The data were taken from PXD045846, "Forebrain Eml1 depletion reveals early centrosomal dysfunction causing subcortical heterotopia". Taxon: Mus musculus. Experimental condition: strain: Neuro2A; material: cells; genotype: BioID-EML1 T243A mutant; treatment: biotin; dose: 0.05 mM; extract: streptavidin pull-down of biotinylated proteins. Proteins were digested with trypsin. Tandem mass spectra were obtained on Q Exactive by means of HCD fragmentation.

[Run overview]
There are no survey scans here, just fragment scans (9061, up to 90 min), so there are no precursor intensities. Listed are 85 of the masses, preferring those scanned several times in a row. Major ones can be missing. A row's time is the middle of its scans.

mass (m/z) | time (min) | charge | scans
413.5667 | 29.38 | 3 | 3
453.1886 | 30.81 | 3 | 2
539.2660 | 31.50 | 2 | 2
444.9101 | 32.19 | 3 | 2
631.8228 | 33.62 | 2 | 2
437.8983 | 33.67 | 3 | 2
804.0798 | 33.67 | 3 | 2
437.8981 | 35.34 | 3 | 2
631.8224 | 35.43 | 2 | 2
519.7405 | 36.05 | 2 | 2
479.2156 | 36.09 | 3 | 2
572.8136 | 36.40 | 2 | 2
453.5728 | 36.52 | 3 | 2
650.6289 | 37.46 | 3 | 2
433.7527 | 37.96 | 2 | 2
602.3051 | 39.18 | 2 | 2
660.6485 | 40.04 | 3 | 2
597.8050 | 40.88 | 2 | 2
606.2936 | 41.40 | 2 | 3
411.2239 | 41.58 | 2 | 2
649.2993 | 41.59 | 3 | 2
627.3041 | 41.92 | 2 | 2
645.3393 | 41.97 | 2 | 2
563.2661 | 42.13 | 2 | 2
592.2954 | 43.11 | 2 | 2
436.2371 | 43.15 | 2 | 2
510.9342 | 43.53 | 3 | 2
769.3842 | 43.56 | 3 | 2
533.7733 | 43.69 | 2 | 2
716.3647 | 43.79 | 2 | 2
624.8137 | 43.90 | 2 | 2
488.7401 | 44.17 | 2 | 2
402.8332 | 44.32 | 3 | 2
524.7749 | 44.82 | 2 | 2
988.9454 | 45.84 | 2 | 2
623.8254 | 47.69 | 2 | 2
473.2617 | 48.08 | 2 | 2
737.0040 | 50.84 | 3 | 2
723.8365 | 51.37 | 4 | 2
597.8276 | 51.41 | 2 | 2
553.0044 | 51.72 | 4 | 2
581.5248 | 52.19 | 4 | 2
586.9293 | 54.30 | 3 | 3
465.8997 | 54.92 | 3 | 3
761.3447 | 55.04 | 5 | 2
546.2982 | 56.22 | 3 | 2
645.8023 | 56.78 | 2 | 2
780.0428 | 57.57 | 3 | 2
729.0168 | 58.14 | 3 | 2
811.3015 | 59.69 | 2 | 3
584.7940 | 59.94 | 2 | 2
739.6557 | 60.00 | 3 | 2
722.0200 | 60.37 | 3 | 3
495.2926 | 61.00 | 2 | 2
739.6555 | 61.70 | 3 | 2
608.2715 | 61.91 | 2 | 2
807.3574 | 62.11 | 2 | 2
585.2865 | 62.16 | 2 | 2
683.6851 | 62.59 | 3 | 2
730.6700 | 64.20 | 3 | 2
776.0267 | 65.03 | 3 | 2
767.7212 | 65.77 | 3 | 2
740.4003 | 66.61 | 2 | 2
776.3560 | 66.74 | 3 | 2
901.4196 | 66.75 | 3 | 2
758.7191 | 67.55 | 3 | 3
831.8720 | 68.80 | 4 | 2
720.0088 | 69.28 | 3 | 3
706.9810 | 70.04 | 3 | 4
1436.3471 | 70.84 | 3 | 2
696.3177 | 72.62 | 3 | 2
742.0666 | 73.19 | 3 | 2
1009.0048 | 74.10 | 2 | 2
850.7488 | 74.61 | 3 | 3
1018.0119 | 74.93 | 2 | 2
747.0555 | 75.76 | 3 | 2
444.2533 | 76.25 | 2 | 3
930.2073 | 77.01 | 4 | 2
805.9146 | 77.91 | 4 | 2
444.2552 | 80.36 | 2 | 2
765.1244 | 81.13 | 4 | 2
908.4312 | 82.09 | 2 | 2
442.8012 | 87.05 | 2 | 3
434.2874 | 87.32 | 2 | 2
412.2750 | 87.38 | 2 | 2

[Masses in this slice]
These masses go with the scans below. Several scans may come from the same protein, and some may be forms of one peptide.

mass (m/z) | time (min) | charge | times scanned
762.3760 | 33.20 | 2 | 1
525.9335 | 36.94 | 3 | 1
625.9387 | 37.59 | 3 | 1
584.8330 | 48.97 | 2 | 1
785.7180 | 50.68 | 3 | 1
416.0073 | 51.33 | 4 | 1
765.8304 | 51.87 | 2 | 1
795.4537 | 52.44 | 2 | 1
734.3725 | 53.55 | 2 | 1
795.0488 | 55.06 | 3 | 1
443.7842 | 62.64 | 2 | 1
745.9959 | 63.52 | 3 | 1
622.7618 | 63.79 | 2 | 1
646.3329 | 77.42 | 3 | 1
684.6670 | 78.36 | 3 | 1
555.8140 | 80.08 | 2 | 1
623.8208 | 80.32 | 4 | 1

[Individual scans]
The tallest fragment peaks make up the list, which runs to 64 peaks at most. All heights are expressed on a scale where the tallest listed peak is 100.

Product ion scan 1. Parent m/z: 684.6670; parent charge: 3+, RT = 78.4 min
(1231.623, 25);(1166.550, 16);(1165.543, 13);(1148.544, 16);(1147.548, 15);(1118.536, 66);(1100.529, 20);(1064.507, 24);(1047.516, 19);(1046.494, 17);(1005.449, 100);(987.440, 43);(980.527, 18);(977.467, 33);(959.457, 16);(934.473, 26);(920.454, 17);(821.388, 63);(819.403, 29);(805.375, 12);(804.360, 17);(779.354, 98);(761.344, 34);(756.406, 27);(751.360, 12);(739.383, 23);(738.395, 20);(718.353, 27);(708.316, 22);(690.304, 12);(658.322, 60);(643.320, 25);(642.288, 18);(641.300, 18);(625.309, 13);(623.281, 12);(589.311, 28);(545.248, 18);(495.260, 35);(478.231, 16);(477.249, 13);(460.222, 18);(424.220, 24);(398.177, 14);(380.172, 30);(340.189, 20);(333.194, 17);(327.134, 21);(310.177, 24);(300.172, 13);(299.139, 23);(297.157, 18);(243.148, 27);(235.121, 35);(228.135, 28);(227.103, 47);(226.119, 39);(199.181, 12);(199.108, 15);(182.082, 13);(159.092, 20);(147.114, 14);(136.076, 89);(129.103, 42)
Ion assignments: b8 at 1005.449 | b6 at 779.354 | imm(Y) at 136.076 | b9 at 1118.536 | y6 at 821.388 | y5 at 658.322 | internal PE at 227.103 | b8-H2O at 987.440 | b2 at 235.121 | y4 at 495.260 | b6-H2O at 761.344 | b3-H2O at 380.172 | y13-NH3++ at 819.403 | internal NK at 243.148 | y7 at 934.473 | b10 at 1231.623 | y2 at 310.177 | y3 at 424.220 | internal YY-CO at 299.139 | b5 at 708.316 | internal YY at 327.134 | internal PEL at 340.189 | b9-H2O at 1100.529 | y5-NH3 at 641.300 | b4 at 545.248 | y6-NH3 at 804.360 | y4-NH3 at 478.231 | internal PE-CO at 199.108 | y4-H2O at 477.249 | y1 at 182.082 | b5-H2O at 690.304 | a6 at 751.360
Leading candidate: HPYFYAPELLYYANKY (confidence 0.99)
Source protein: Albumin (ALB, P02769, Bos taurus), a common contaminant

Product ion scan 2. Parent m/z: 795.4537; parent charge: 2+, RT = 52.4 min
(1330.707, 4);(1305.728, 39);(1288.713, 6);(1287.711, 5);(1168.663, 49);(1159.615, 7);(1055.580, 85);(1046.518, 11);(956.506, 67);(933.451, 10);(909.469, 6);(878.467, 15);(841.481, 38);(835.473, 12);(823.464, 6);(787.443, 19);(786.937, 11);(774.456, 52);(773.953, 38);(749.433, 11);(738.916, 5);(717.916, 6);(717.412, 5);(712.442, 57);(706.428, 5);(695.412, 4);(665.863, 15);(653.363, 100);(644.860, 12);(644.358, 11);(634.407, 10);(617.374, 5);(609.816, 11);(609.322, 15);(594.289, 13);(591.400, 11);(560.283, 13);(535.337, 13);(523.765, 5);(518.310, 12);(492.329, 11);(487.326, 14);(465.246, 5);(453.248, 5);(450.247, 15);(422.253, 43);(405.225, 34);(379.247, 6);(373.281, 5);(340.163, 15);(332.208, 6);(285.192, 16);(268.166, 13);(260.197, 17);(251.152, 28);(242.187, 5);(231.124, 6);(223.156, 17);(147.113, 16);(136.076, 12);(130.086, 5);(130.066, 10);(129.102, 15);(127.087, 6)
Ion assignments: y11++ at 653.363 | y9 at 1055.580 | y8 at 956.506 | y6 at 712.442 | y10 at 1168.663 | b3 at 422.253 | y11 at 1305.728 | y7 at 841.481 | b3-NH3 at 405.225 | internal HL at 251.152 | parent-NH3++ isotope at 787.443 | internal HL-CO at 223.156 | y2 at 260.197 | b2 at 285.192 | y1 at 147.113 | internal PQN at 340.163 | b7 at 878.467 | b11++ at 665.863 | b10++ at 609.322 | y1-H2O at 129.102 | y4 at 487.326 | b4 at 535.337 | b2-NH3 at 268.166 | b4-NH3 at 518.310 | y11-NH3++ at 644.860 | y11-H2O++ at 644.358 | b6 at 749.433 | parent-NH3++ at 786.937 | b5 at 634.407 | y11-H2O isotope at 1288.713 | y7-H2O at 823.464 | y2-H2O at 242.187 | b5-NH3 at 617.374 | internal PQNL at 453.248 | y3 at 373.281 | y12++ at 738.916 | internal HLVD at 465.246 | y11-H2O at 1287.711 | y1-NH3 at 130.086 | b11 at 1330.707 | y6-NH3 at 695.412
Leading candidate: LK[Carbamyl]HLVDEPQNLIK (confidence 0.65); else [Carbamyl]-LKHLVDEPQNLIK (confidence 0.25)
Source protein: Albumin (ALB, P02769, Bos taurus), a common contaminant

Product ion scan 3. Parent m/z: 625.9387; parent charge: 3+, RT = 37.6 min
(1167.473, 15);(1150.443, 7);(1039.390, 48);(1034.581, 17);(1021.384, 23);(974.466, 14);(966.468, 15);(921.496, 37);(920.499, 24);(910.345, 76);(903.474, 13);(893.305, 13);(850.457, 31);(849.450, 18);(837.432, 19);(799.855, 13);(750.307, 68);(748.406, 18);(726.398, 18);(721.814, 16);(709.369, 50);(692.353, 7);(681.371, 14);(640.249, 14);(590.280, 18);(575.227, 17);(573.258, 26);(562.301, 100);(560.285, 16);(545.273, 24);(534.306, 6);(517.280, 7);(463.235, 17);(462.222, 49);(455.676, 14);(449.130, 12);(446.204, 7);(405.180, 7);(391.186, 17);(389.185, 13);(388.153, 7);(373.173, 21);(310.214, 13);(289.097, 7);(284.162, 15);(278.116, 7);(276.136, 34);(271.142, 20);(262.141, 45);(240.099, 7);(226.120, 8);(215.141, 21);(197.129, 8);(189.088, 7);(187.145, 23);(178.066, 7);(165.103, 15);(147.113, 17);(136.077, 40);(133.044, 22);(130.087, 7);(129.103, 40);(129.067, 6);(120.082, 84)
Ion assignments: b5 at 562.301 | imm(F) at 120.082 | y7 at 910.345 | y6 at 750.307 | b6 at 709.369 | y4 at 462.222 | y8 at 1039.390 | y2 at 262.141 | y1-H2O at 129.103 | imm(Y) at 136.077 | internal FQ at 276.136 | y5-NH3 at 573.258 | b5-NH3 at 545.273 | y8-H2O at 1021.384 | imm(C(cam)) at 133.044 | y3-H2O at 373.173 | internal NGV at 271.142 | b7 at 837.432 | y5 at 590.280 | b4 at 463.235 | y1 at 147.113 | y3 at 391.186 | y9-H2O++ at 575.227 | b8 at 966.468 | a6 at 681.371 | y7++ at 455.676 | b3-NH3 at 389.185 | internal C[Carbamidomethyl]C[Carbamidomethyl]Q at 449.130 | internal FQE at 405.180 | internal C[Carbamidomethyl]Q at 289.097 | y1-NH3 at 130.087 | internal YN at 278.116 | b4-NH3 at 446.204 | a5 at 534.306
Leading candidate: KYNGVFQEC[Carbamidomethyl]C[Carbamidomethyl]QAEDK (confidence 0.99)
Source protein: Albumin (ALB, P02769, Bos taurus), a common contaminant

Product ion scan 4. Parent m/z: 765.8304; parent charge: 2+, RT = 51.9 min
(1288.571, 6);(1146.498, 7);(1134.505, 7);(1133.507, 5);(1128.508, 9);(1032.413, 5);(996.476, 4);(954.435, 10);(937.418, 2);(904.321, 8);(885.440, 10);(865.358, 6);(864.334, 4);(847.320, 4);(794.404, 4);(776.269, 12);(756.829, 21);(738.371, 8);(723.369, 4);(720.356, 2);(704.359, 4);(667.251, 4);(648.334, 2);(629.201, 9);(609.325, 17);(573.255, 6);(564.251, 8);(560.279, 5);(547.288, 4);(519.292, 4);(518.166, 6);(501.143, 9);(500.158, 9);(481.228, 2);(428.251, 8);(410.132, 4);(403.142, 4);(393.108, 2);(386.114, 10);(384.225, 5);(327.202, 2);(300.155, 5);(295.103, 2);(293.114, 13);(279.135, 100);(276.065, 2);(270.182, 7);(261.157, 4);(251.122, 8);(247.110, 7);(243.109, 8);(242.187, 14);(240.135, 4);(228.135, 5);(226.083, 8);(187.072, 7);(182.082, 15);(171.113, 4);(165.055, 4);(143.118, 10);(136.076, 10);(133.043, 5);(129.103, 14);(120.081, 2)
Ion assignments: parent-H2O++ at 756.829 | y5 at 609.325 | y1 at 182.082 | internal KL at 242.187 | y2-H2O at 293.114 | b6-NH3 at 776.269 | internal LG-CO at 143.118 | b3-NH3 at 386.114 | y7 at 885.440 | imm(Y) at 136.076 | b4-NH3 at 501.143 | b4-H2O at 500.158 | y9 at 1128.508 | b5-NH3 at 629.201 | b2-NH3 at 226.083 | internal EKLG at 428.251 | b7-H2O at 904.321 | y6 at 738.371 | b2 at 243.109 | internal GE at 187.072 | b9-NH3 at 1146.498 | b9-H2O++ at 573.255 | y10 at 1288.571 | b4 at 518.166 | internal LGE at 300.155 | imm(C(cam)) at 133.043 | b8-H2O at 1032.413 | y8-NH3 at 996.476 | b3 at 403.142 | internal LG at 171.113 | y4 at 481.228 | internal C[Carbamidomethyl]D at 276.065 | y6-H2O at 720.356 | imm(F) at 120.081
Leading candidate: QNC[Carbamidomethyl]DQFEKLGEY (confidence 0.99)
Source protein: Albumin (ALB, P02769, Bos taurus), a common contaminant

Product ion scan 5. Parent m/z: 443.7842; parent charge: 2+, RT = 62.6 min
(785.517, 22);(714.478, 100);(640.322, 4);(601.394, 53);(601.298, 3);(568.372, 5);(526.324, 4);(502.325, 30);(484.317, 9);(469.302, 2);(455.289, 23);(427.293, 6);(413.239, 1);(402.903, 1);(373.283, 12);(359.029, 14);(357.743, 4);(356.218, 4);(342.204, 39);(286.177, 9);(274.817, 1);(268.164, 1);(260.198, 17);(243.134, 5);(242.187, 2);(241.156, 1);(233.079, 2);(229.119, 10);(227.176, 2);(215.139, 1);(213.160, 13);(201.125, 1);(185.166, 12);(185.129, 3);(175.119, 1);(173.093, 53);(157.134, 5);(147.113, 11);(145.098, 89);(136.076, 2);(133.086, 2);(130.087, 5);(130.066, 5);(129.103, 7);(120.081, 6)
Ion assignments: y6 at 714.478 | a2 at 145.098 | b2 at 173.093 | y5 at 601.394 | internal LVE at 342.204 | y4 at 502.325 | internal LVEL at 455.289 | y7 at 785.517 | y2 at 260.198 | internal LV at 213.160 | internal LV-CO at 185.166 | y3 at 373.283 | y1 at 147.113 | internal VE at 229.119 | b3 at 286.177 | y4-H2O at 484.317 | y1-H2O at 129.103 | internal AL-CO at 157.134 | y1-NH3 at 130.087 | internal EL at 243.134 | y6++ at 357.743 | internal ELL at 356.218 | internal AL at 185.129 | y2-H2O at 242.187 | internal LL at 227.176 | internal VE-CO at 201.125 | internal ALVE at 413.239 | b3-H2O at 268.164 | internal EL-CO at 215.139
Leading candidate: TALVELLK (confidence 0.99)
Source protein: Albumin (ALB, P02769, Bos taurus), a common contaminant

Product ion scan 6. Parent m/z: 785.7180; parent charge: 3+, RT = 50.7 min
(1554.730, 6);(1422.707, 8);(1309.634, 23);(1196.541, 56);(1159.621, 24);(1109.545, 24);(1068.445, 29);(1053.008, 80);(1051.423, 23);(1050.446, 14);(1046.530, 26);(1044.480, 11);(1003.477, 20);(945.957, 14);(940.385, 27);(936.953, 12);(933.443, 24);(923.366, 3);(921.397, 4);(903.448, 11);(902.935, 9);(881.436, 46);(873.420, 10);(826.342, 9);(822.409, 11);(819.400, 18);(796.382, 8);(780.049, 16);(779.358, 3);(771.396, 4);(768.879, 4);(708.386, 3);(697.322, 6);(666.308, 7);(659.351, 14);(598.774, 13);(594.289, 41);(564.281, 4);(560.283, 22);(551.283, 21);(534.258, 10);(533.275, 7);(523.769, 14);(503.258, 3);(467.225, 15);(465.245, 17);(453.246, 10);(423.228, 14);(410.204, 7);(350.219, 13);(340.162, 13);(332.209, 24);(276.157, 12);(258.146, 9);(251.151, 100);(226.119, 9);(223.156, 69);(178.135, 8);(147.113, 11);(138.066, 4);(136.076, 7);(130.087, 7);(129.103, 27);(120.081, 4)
Ion assignments: b2 at 251.151 | y17++ at 1053.008 | a2 at 223.156 | y9 at 1196.541 | y14++ at 881.436 | b5 at 594.289 | y8 at 1068.445 | y7 at 940.385 | y1-H2O at 129.103 | b9 at 1046.530 | b3-H2O at 332.209 | b8 at 933.443 | b10 at 1159.621 | y18++ at 1109.545 | y8-NH3 at 1051.423 | y10 at 1309.634 | y4 at 551.283 | y16++ at 1003.477 | b7 at 819.400 | b4 at 465.245 | parent-NH3+++ at 780.049 | b8++ at 467.225 | y15++ at 945.957 | y3 at 423.228 | b9++ at 523.769 | b3 at 350.219 | internal PQN at 340.162 | y9++ at 598.774 | y15-H2O++ at 936.953 | y2 at 276.157 | y1 at 147.113 | y4-NH3 at 534.258 | internal PQNL at 453.246 | internal PQ at 226.119 | y6 at 826.342 | y2-H2O at 258.146 | b15++ at 902.935 | y11 at 1422.707 | b7++ at 410.204 | y5 at 666.308 | y1-NH3 at 130.087 | y4-H2O at 533.275 | y12++ at 768.879 | imm(F) at 120.081 | b12++ at 708.386 | y7-NH3 at 923.366
Leading candidate: HLVDEPQNLIKQNC[Carbamidomethyl]DQFEK (confidence 0.99)
Source protein: Albumin (ALB, P02769, Bos taurus), a common contaminant

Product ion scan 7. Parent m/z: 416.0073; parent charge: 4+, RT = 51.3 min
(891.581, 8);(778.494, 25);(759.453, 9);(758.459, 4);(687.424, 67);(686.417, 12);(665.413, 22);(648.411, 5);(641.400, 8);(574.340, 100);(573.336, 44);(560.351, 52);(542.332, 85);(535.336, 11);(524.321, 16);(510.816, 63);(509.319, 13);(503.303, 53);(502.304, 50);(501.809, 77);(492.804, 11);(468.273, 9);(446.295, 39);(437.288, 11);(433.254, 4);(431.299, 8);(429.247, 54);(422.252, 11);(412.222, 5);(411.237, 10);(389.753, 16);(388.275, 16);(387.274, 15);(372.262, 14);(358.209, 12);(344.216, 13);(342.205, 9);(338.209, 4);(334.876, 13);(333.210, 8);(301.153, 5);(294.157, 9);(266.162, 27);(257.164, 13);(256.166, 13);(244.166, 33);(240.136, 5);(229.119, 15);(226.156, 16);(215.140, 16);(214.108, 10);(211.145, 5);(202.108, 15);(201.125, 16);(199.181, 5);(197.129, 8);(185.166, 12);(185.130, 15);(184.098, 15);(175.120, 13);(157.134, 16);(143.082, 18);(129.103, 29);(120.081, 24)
Ion assignments: b5 at 542.332 | y8-H2O++ at 501.809 | y8++ at 510.816 | b4 at 429.247 | y9++ at 560.351 | y8-NH3++ at 502.304 | y7++ at 446.295 | y2 at 244.166 | y1-H2O at 129.103 | internal HK at 266.162 | y6 at 778.494 | y5 at 665.413 | y6++ at 389.753 | y2-H2O at 226.156 | b5-H2O at 524.321 | internal AL-CO at 157.134 | internal VE-CO at 201.125 | internal VE at 229.119 | internal AL at 185.130 | y3 at 372.262 | y4 at 509.319 | b2 at 257.164 | b3 at 358.209 | internal LK[Formyl]HK at 535.336 | internal K[Formyl]HK at 422.252 | b4-H2O at 411.237 | internal K[Formyl]H at 294.157 | internal LVE at 342.205 | b6 at 641.400 | y5++ at 333.210 | y7 at 891.581 | b4-NH3 at 412.222 | internal QTA at 301.153 | b2-NH3 at 240.136 | y13-NH3++ at 758.459
Leading candidate: KQTALVELLK[Formyl]HKPK (confidence 0.90)
Source protein: Albumin (ALB, P02769, Bos taurus), a common contaminant

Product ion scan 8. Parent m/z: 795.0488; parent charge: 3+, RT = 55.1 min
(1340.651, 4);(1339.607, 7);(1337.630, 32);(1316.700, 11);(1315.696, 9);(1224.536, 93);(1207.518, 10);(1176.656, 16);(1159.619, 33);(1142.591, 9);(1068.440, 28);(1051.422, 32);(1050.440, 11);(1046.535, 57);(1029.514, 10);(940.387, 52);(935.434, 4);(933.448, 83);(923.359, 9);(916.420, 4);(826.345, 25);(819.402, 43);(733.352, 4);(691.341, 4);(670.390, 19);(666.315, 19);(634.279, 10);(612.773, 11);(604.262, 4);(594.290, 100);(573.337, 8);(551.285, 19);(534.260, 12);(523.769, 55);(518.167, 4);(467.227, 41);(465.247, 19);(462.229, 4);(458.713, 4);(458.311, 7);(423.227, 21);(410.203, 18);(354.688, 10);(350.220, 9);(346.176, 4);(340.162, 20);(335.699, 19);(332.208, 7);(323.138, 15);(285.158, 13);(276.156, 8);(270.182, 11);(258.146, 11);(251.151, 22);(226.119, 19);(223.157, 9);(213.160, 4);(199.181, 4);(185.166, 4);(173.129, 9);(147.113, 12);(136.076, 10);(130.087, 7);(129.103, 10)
Against scan 6, the neutral mass is about 27.99 Da heavier. The peaks in common include scan 6's y1, y2, y3, y4, y5, y6, y7 and y8. Moved by the same mass, divided by the ion's charge: that scan's y9 to 1224.536, y9++ to 612.773, y10 to 1337.630.
Ion assignments: b5 at 594.290 | y9 at 1224.536 | b8 at 933.448 | b9 at 1046.535 | b9++ at 523.769 | y7 at 940.387 | b7 at 819.402 | b8++ at 467.227 | b10 at 1159.619 | y10 at 1337.630 | y8-NH3 at 1051.422 | y8 at 1068.440 | y6 at 826.345 | b2 at 251.151 | y3 at 423.227 | internal PQN at 340.162 | y4 at 551.285 | b4 at 465.247 | y5 at 666.315 | internal PQ at 226.119 | b7++ at 410.203 | internal K[Formyl]Q at 285.158 | y1 at 147.113 | y4-NH3 at 534.260 | y9++ at 612.773 | internal IK[Formyl] at 270.182 | b11 isotope at 1316.700 | y8-H2O at 1050.440 | y2-H2O at 258.146 | b9-NH3 at 1029.514 | y1-H2O at 129.103 | y9-NH3 at 1207.518 | a2 at 223.157 | y7-NH3 at 923.359 | b10-NH3 at 1142.591 | b3 at 350.220 | b11 at 1315.696 | y2 at 276.156 | b3-H2O at 332.208 | y1-NH3 at 130.087 | internal LV-CO at 185.166 | b8-NH3++ at 458.713 | internal QNC[Carbamidomethyl]D at 518.167 | b6 at 691.341 | internal LV at 213.160 | b8-NH3 at 916.420 | y9-NH3++ at 604.262 | b6++ at 346.176
Leading candidate: HLVDEPQNLIK[Formyl]QNC[Carbamidomethyl]DQFEK (confidence 0.90)
Source protein: Albumin (ALB, P02769, Bos taurus), a common contaminant

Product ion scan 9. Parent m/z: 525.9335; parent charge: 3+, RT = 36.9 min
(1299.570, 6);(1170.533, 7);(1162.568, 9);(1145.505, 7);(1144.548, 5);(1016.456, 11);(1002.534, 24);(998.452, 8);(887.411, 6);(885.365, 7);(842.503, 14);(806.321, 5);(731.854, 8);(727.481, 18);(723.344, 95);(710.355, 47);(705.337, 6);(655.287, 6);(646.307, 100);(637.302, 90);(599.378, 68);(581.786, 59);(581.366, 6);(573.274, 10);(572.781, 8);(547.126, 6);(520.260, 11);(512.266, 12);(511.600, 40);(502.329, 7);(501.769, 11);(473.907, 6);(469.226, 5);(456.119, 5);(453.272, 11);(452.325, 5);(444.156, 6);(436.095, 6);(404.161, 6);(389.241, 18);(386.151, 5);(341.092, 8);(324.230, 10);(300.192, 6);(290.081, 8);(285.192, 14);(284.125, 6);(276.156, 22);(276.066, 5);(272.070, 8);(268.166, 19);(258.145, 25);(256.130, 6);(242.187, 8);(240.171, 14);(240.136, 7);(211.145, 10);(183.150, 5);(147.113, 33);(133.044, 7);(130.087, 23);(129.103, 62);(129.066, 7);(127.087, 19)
Ion assignments: y10++ at 646.307 | y11-NH3++ at 723.344 | y10-H2O++ at 637.302 | y5 at 599.378 | y1-H2O at 129.103 | y9++ at 581.786 | y1 at 147.113 | y2-H2O at 258.145 | y8 at 1002.534 | y1-NH3 at 130.087 | y2 at 276.156 | b2-NH3 at 268.166 | y3 at 389.241 | y6 at 727.481 | y7 at 842.503 | b2 at 285.192 | internal PLLE at 453.272 | y8++ at 501.769 | parent-NH3+++ at 520.260 | internal PL at 211.145 | y9-NH3++ at 573.274 | internal PLL at 324.230 | y9 at 1162.568 | y11++ at 731.854 | internal EC[Carbamidomethyl] at 290.081 | y9-H2O++ at 572.781 | internal EC[Carbamidomethyl]-H2O at 272.070 | imm(C(cam)) at 133.044 | b9-NH3 at 1170.533 | y4 at 502.329 | internal C[Carbamidomethyl]C[Carbamidomethyl]D at 436.095 | internal C[Carbamidomethyl]DK at 404.161 | y5-H2O at 581.366 | y5++ at 300.192 | internal PL-CO at 183.150 | internal KPLL at 452.325 | internal C[Carbamidomethyl]D at 276.066 | y9-H2O at 1144.548
Leading candidate: LK[Carbamyl]EC[Carbamidomethyl]C[Carbamidomethyl]DKPLLEK (confidence 0.80); else [Carbamyl]-LKEC[Carbamidomethyl]C[Carbamidomethyl]DKPLLEK (confidence 0.05)
Source protein: Albumin (ALB, P02769, Bos taurus), a common contaminant

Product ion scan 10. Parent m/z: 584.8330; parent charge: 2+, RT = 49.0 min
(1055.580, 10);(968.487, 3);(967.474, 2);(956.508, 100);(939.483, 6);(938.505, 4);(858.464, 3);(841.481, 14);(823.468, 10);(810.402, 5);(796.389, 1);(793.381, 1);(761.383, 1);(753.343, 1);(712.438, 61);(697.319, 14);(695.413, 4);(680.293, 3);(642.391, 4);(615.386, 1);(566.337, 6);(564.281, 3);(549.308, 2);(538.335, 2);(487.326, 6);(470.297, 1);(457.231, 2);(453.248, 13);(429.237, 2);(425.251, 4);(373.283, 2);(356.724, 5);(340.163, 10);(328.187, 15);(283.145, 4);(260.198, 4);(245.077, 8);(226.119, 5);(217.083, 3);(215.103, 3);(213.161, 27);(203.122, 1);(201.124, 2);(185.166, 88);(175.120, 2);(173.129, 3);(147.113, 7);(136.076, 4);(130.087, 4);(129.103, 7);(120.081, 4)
Ion assignments: y8 at 956.508 | a2 at 185.166 | y6 at 712.438 | b2 at 213.161 | b3 at 328.187 | y7 at 841.481 | internal PQNL at 453.248 | y9 at 1055.580 | y7-H2O at 823.468 | internal PQN at 340.163 | internal DE at 245.077 | y1 at 147.113 | y1-H2O at 129.103 | y4 at 487.326 | y8-NH3 at 939.483 | internal PQ at 226.119 | y6++ at 356.724 | y6-NH3 at 695.413 | y1-NH3 at 130.087 | y2 at 260.198 | y8-H2O at 938.505 | internal VD at 215.103 | internal DE-CO at 217.083 | b4 at 457.231 | y3 at 373.283 | a4 at 429.237 | y4-NH3 at 470.297 | b7 at 796.389 | y5 at 615.386
Leading candidate: LVDEPQNLIK (confidence 0.99)
Source protein: Albumin (ALB, P02769, Bos taurus), a common contaminant

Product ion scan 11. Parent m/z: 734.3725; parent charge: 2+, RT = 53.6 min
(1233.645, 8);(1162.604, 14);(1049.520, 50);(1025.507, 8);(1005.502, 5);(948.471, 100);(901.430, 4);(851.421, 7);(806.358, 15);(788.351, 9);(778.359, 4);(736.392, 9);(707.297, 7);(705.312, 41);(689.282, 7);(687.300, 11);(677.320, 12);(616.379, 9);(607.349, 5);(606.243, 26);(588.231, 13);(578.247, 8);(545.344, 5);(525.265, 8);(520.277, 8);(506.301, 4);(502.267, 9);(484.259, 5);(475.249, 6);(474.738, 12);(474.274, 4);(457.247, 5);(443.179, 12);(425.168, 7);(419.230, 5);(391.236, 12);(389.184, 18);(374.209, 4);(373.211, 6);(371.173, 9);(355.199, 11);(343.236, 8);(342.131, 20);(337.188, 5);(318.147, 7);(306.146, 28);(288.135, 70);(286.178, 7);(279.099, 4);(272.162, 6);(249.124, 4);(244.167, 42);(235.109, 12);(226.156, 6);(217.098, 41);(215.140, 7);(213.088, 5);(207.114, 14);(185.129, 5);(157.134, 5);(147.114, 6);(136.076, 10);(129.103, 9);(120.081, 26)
Ion assignments: y8 at 948.471 | b3-H2O at 288.135 | y9 at 1049.520 | y2 at 244.167 | b2-H2O at 217.098 | internal PDETYV at 705.312 | b3 at 306.146 | imm(F) at 120.081 | internal PDETY at 606.243 | internal PDE at 342.131 | y10 at 1162.604 | a2 at 207.114 | b2 at 235.109 | internal TPDE at 443.179 | y8++ at 474.738 | a4 at 391.236 | imm(Y) at 136.076 | y1-H2O at 129.103 | y6 at 736.392 | b5-H2O at 502.267 | y11 at 1233.645 | y9++ at 525.265 | y3 at 343.236 | b5 at 520.277 | y7 at 851.421 | internal ALT at 286.178 | internal LT at 215.140 | internal SAL at 272.162 | y2-H2O at 226.156 | y1 at 147.114 | internal SALT at 373.211 | internal AL-CO at 157.134 | internal AL at 185.129 | b4 at 419.230 | internal PD at 213.088 | y5 at 607.349 | y4 at 506.301
Leading candidate: FSALTPDETYVPK (confidence 0.99)
Source protein: Albumin (ALB, P02769, Bos taurus), a common contaminant

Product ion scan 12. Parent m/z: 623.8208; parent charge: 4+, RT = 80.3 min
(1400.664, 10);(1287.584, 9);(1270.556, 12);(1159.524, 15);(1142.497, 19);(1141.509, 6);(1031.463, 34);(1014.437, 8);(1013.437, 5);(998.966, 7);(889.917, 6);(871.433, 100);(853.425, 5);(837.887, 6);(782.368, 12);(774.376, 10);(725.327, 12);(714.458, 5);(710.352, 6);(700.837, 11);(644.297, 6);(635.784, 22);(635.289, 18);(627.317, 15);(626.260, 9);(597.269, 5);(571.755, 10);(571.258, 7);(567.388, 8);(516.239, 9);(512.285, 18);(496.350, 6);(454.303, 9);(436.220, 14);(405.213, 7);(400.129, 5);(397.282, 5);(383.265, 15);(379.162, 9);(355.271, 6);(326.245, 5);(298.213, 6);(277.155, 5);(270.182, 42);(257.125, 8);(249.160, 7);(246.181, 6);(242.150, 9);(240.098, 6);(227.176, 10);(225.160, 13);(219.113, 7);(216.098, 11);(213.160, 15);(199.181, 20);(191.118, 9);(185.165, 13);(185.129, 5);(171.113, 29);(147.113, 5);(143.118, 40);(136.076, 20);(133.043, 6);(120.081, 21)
Ion assignments: y7 at 871.433 | b3 at 270.182 | a2 at 143.118 | y8 at 1031.463 | b2 at 171.113 | y10-NH3++ at 635.784 | imm(F) at 120.081 | imm(Y) at 136.076 | internal LI-CO at 199.181 | y9-NH3 at 1142.497 | y4 at 512.285 | y10-H2O++ at 635.289 | b4 at 383.265 | y9 at 1159.524 | y5 at 627.317 | internal LV at 213.160 | y7++ at 436.220 | internal LV-CO at 185.165 | y10-NH3 at 1270.556 | y12++ at 782.368 | internal PFDEHV at 725.327 | y11++ at 700.837 | internal SQ at 216.098 | internal LI at 227.176 | y6 at 774.376 | y9-NH3++ at 571.755 | y11 at 1400.664 | internal PFDEH at 626.260 | y8++ at 516.239 | internal SQY at 379.162 | internal LQ at 242.150 | internal AF-CO at 191.118 | y10 at 1287.584 | y8-NH3 at 1014.437 | b6 at 567.388 | internal QQ at 257.125 | internal YL-CO at 249.160 | internal QYL at 405.213 | y16++ at 998.966 | internal AF at 219.113 | y9-H2O++ at 571.258 | imm(C(cam)) at 133.043 | y14++ at 889.917 | b5 at 496.350 | y2 at 246.181 | y13-NH3++ at 837.887 | y10++ at 644.297 | y9-H2O at 1141.509 | a4 at 355.271 | internal LIA at 298.213 | y1 at 147.113 | internal IA at 185.129 | internal YL at 277.155 | internal VLIA at 397.282 | internal LVL at 326.245 | y7-H2O at 853.425 | b7 at 714.458
Leading candidate: GLVLIAFSQYLQQC[Carbamidomethyl]PFDEHVK (confidence 0.99)
Source protein: Albumin (ALB, P02769, Bos taurus), a common contaminant

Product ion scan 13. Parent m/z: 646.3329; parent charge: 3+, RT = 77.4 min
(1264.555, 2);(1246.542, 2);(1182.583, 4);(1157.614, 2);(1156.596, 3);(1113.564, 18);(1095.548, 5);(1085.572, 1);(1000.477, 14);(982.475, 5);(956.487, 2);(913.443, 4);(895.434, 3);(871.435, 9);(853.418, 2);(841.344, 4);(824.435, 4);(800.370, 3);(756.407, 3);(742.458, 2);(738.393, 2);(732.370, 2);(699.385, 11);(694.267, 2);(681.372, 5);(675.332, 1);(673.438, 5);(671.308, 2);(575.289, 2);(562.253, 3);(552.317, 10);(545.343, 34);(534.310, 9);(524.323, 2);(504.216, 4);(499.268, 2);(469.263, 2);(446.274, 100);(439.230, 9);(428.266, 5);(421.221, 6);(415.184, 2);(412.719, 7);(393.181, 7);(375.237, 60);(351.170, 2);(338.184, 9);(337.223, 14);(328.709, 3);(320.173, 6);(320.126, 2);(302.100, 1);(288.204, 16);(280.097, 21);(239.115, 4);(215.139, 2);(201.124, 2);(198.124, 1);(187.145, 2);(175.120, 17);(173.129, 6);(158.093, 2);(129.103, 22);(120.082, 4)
Ion assignments: y4 at 446.274 | y3 at 375.237 | y5 at 545.343 | internal C[Trioxidation]K at 280.097 | b10 at 1113.564 | y1 at 175.120 | y2 at 288.204 | b9 at 1000.477 | y6++ at 337.223 | b6 at 699.385 | b5 at 552.317 | b5-H2O at 534.310 | b3 at 338.184 | b8 at 871.435 | b4 at 439.230 | internal LC[Trioxidation]K at 393.181 | y7++ at 412.719 | b4-H2O at 421.221 | b3-H2O at 320.173 | a2 at 173.129 | y6 at 673.438 | b6-H2O at 681.372 | b10-H2O at 1095.548 | b9-H2O at 982.475 | y4-H2O at 428.266 | internal HT at 239.115 | y7 at 824.435 | imm(F) at 120.082 | y6-NH3++ at 328.709 | b7 at 756.407 | internal HTLF at 499.268 | b11 at 1264.555 | internal GDEL at 415.184 | internal TL-CO at 187.145 | b8-H2O at 853.418 | internal TL at 215.139 | y8++ at 469.263 | internal FGD at 320.126 | a5 at 524.323 | y1-NH3 at 158.093 | b11-H2O at 1246.542 | b7-H2O at 738.393 | b2 at 201.124 | a10 at 1085.572 | internal GDE at 302.100
Leading candidate: SLHTLFGDELC[Trioxidation]KVASLR (confidence 0.85); else something unlisted (confidence 0.15)
Source protein: Albumin (ALB, P02769, Bos taurus), a common contaminant

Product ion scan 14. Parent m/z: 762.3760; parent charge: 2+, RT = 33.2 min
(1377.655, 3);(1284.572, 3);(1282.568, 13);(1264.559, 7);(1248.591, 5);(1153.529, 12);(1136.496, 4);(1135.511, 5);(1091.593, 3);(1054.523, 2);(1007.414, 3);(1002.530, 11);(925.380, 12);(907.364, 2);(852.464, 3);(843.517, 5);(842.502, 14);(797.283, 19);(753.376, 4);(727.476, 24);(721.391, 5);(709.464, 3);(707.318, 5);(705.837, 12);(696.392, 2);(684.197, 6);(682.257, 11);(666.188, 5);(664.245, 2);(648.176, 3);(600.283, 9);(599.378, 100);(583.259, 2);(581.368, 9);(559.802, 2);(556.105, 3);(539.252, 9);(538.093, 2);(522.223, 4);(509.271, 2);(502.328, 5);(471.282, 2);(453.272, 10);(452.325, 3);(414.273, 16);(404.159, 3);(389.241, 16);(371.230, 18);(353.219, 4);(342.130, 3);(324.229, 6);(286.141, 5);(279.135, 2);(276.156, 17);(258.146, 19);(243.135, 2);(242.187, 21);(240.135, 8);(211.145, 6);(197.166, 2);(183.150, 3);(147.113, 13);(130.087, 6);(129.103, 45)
Ion assignments: y5 at 599.378 | y1-H2O at 129.103 | y6 at 727.476 | b2 at 242.187 | b6 at 797.283 | y2-H2O at 258.146 | b3 at 371.230 | y2 at 276.156 | y3 at 389.241 | y7 at 842.502 | y10 at 1282.568 | y1 at 147.113 | y9 at 1153.529 | b7 at 925.380 | y11++ at 705.837 | b5 at 682.257 | y8 at 1002.530 | internal PLLE at 453.272 | y5-H2O at 581.368 | y10-H2O at 1264.559 | internal PL at 211.145 | y1-NH3 at 130.087 | internal PLL at 324.229 | b10 at 1248.591 | y4 at 502.328 | b9 at 1135.511 | b4 at 522.223 | y9-NH3 at 1136.496 | b3-H2O at 353.219 | parent-H2O++ at 753.376 | internal EC[Trioxidation]C[Carbamidomethyl]D at 556.105 | internal C[Carbamidomethyl]DK at 404.159 | y6-H2O at 709.464 | internal PL-CO at 183.150 | b11 at 1377.655 | internal KPLL at 452.325 | b7-H2O at 907.364 | internal LE at 243.135 | b5-H2O at 664.245
Leading candidate: LKEC[Trioxidation]C[Carbamidomethyl]DKPLLEK (confidence 0.90)
Source protein: Albumin (ALB, P02769, Bos taurus), a common contaminant

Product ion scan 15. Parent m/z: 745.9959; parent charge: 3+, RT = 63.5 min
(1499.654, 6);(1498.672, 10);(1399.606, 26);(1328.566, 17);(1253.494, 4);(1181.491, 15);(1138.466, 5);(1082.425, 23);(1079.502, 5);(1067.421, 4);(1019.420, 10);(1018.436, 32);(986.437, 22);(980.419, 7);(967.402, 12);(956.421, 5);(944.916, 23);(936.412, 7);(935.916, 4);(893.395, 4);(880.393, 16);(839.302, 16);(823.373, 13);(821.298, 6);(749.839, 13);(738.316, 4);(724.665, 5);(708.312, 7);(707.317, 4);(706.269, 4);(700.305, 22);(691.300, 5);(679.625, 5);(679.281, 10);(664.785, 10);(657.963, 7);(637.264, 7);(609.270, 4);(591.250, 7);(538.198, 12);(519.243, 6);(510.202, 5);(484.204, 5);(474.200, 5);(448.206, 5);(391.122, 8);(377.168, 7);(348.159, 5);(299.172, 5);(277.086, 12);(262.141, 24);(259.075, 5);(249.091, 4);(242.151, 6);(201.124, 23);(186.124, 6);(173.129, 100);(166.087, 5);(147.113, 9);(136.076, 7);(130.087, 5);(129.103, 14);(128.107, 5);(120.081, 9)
Ion assignments: a2 at 173.129 | y17++ at 1018.436 | y12 at 1399.606 | y2 at 262.141 | y16++ at 944.916 | b2 at 201.124 | y9 at 1082.425 | y17-CH4SO++ at 986.437 | y12++ at 700.305 | y11 at 1328.566 | y15++ at 880.393 | y7 at 839.302 | y10 at 1181.491 | y1-H2O at 129.103 | y13++ at 749.839 | y14++ at 823.373 | y8 at 967.402 | internal M[Oxidation]E at 277.086 | internal M[Oxidation]ENF at 538.198 | y11++ at 664.785 | y13 at 1498.672 | y6 at 679.281 | y1 at 147.113 | imm(F) at 120.081 | y16-NH3++ at 936.412 | y3 at 377.168 | b5 at 591.250 | y7-H2O at 821.298 | y5 at 519.243 | b3 at 348.159 | internal M[Oxidation]E-H2O at 259.075 | y8++ at 484.204 | y12-H2O++ at 691.300 | y1-NH3 at 130.087 | parent-CH4SO+++ at 724.665 | y4 at 448.206 | internal M[Oxidation]E-CO at 249.091 | y16-H2O++ at 935.916 | b6 at 738.316
Leading candidate: TVM[Oxidation]ENFVAFVDKC[Carbamidomethyl]C[Carbamidomethyl]AADDK (confidence 0.99)
Source protein: Albumin (ALB, P02769, Bos taurus), a common contaminant

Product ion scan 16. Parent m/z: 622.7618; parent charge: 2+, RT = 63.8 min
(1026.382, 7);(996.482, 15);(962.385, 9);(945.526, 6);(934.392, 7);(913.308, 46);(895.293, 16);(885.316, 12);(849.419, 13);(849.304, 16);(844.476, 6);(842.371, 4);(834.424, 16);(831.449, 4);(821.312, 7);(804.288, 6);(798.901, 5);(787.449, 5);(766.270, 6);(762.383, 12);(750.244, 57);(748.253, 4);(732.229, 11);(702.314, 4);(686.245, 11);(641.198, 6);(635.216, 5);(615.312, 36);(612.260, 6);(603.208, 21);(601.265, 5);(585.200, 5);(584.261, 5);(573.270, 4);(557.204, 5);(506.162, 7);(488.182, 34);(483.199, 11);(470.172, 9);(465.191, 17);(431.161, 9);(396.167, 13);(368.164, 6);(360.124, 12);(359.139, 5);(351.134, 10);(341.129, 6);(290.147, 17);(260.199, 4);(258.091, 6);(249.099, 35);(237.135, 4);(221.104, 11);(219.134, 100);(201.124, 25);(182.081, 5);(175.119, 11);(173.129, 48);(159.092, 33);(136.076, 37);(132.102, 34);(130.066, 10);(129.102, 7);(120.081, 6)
Ion assignments: y2 at 219.134 | b6 at 750.244 | b7 at 913.308 | imm(Y) at 136.076 | y1 at 132.102 | internal PC[Carbamidomethyl]TE at 488.182 | y2-H2O at 201.124 | internal PC[Carbamidomethyl]TED at 603.208 | b7-CH4SO at 849.304 | b7-H2O at 895.293 | a7 at 885.316 | b6-H2O at 732.229 | b6-CH4SO at 686.245 | b8 at 1026.382 | b3-CH4SO at 341.129 | internal PC[Carbamidomethyl]TEDY at 766.270 | b5 at 635.216 | internal PC[Carbamidomethyl]T at 359.139
Leading candidate: M[Oxidation]PC[Carbamidomethyl]TEDYLSL (confidence 0.95); else MP[Oxidation]C[Carbamidomethyl]TEDYLSL (confidence 0.05)
Source protein: Albumin (ALB, P02769, Bos taurus), a common contaminant

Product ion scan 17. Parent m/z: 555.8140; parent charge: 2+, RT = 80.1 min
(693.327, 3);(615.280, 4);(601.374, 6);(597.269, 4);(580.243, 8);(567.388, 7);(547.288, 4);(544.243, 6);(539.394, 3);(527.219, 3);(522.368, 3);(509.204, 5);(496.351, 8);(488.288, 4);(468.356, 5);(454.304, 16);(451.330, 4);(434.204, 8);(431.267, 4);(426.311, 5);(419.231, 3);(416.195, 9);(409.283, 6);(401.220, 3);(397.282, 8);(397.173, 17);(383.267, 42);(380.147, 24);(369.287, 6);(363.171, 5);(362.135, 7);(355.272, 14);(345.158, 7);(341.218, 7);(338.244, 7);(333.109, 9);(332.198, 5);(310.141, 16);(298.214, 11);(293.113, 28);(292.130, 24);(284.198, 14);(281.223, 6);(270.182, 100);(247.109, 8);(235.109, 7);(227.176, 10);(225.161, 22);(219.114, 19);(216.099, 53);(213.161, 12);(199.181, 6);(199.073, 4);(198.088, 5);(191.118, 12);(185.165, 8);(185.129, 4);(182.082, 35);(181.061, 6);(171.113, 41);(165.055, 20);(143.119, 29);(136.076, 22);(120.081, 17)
Against scan 12, the neutral mass is about 1381.64 Da lighter. The peaks in common include scan 12's b2, b3, b4, b5 and b6.
Ion assignments: b3 at 270.182 | internal SQ at 216.099 | b4 at 383.267 | b2 at 171.113 | y1 at 182.082 | a2 at 143.119 | y2-NH3 at 293.113 | y2-H2O at 292.130 | y3-NH3 at 380.147 | imm(Y) at 136.076 | internal AF at 219.114 | y3 at 397.173 | imm(F) at 120.081 | y2 at 310.141 | a4 at 355.272 | internal AF-CO at 191.118 | internal LV at 213.161 | internal LIA at 298.214 | internal LI at 227.176 | internal VLIA at 397.282 | internal LV-CO at 185.165 | internal AFSQ at 434.204 | b5 at 496.351 | b6 at 567.388 | internal FSQ-H2O at 345.158 | internal FS at 235.109 | internal LI-CO at 199.181 | y4 at 544.243 | a5 at 468.356 | internal FSQ at 363.171 | internal IAF at 332.198 | internal SQ-H2O at 198.088 | y5 at 615.280 | internal IA at 185.129 | y5-H2O at 597.269 | y4-NH3 at 527.219 | internal IAFS at 419.231 | a6 at 539.394
Leading candidate: GLVLIAFSQY (confidence 0.99)
Source protein: Albumin (ALB, P02769, Bos taurus), a common contaminant

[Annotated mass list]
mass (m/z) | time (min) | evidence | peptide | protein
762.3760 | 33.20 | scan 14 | LKEC[Trioxidation]C[Carbamidomethyl]DKPLLEK | ALB of Bos taurus, a contaminant
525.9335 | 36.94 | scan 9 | LK[Carbamyl]EC[Carbamidomethyl]C[Carbamidomethyl]DKPLLEK (site uncertain) | ALB of Bos taurus, a contaminant
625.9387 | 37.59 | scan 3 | KYNGVFQEC[Carbamidomethyl]C[Carbamidomethyl]QAEDK | ALB of Bos taurus, a contaminant
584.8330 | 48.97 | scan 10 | LVDEPQNLIK | ALB of Bos taurus, a contaminant
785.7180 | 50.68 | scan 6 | HLVDEPQNLIKQNC[Carbamidomethyl]DQFEK | ALB of Bos taurus, a contaminant
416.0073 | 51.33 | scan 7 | KQTALVELLK[Formyl]HKPK | ALB of Bos taurus, a contaminant
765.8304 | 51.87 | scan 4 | QNC[Carbamidomethyl]DQFEKLGEY | ALB of Bos taurus, a contaminant
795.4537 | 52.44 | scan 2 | LK[Carbamyl]HLVDEPQNLIK (site uncertain) | ALB of Bos taurus, a contaminant
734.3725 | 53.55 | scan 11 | FSALTPDETYVPK | ALB of Bos taurus, a contaminant
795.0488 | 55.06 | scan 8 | HLVDEPQNLIK[Formyl]QNC[Carbamidomethyl]DQFEK | ALB of Bos taurus, a contaminant
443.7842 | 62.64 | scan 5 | TALVELLK | ALB of Bos taurus, a contaminant
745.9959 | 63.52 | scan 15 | TVM[Oxidation]ENFVAFVDKC[Carbamidomethyl]C[Carbamidomethyl]AADDK | ALB of Bos taurus, a contaminant
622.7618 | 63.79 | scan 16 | M[Oxidation]PC[Carbamidomethyl]TEDYLSL (site uncertain) | ALB of Bos taurus, a contaminant
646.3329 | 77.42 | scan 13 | SLHTLFGDELC[Trioxidation]KVASLR | ALB of Bos taurus, a contaminant
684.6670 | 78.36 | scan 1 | HPYFYAPELLYYANKY | ALB of Bos taurus, a contaminant
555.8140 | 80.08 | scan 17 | GLVLIAFSQY | ALB of Bos taurus, a contaminant
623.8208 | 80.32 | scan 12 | GLVLIAFSQYLQQC[Carbamidomethyl]PFDEHVK | ALB of Bos taurus, a contaminant

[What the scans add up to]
- Scans 1, 2, 3, 4, 5, 6, 7, 8, 9, 10, 11, 12, 13, 14, 15, 16 and 17: 15 peptides of Albumin (ALB, P02769, Bos taurus), a common contaminant. These scans cover residues 45-65, 89-105, 169-197, 298-309, 400-424, 469-478, 511-523, 548-561 and 569-587 of its 607 residues.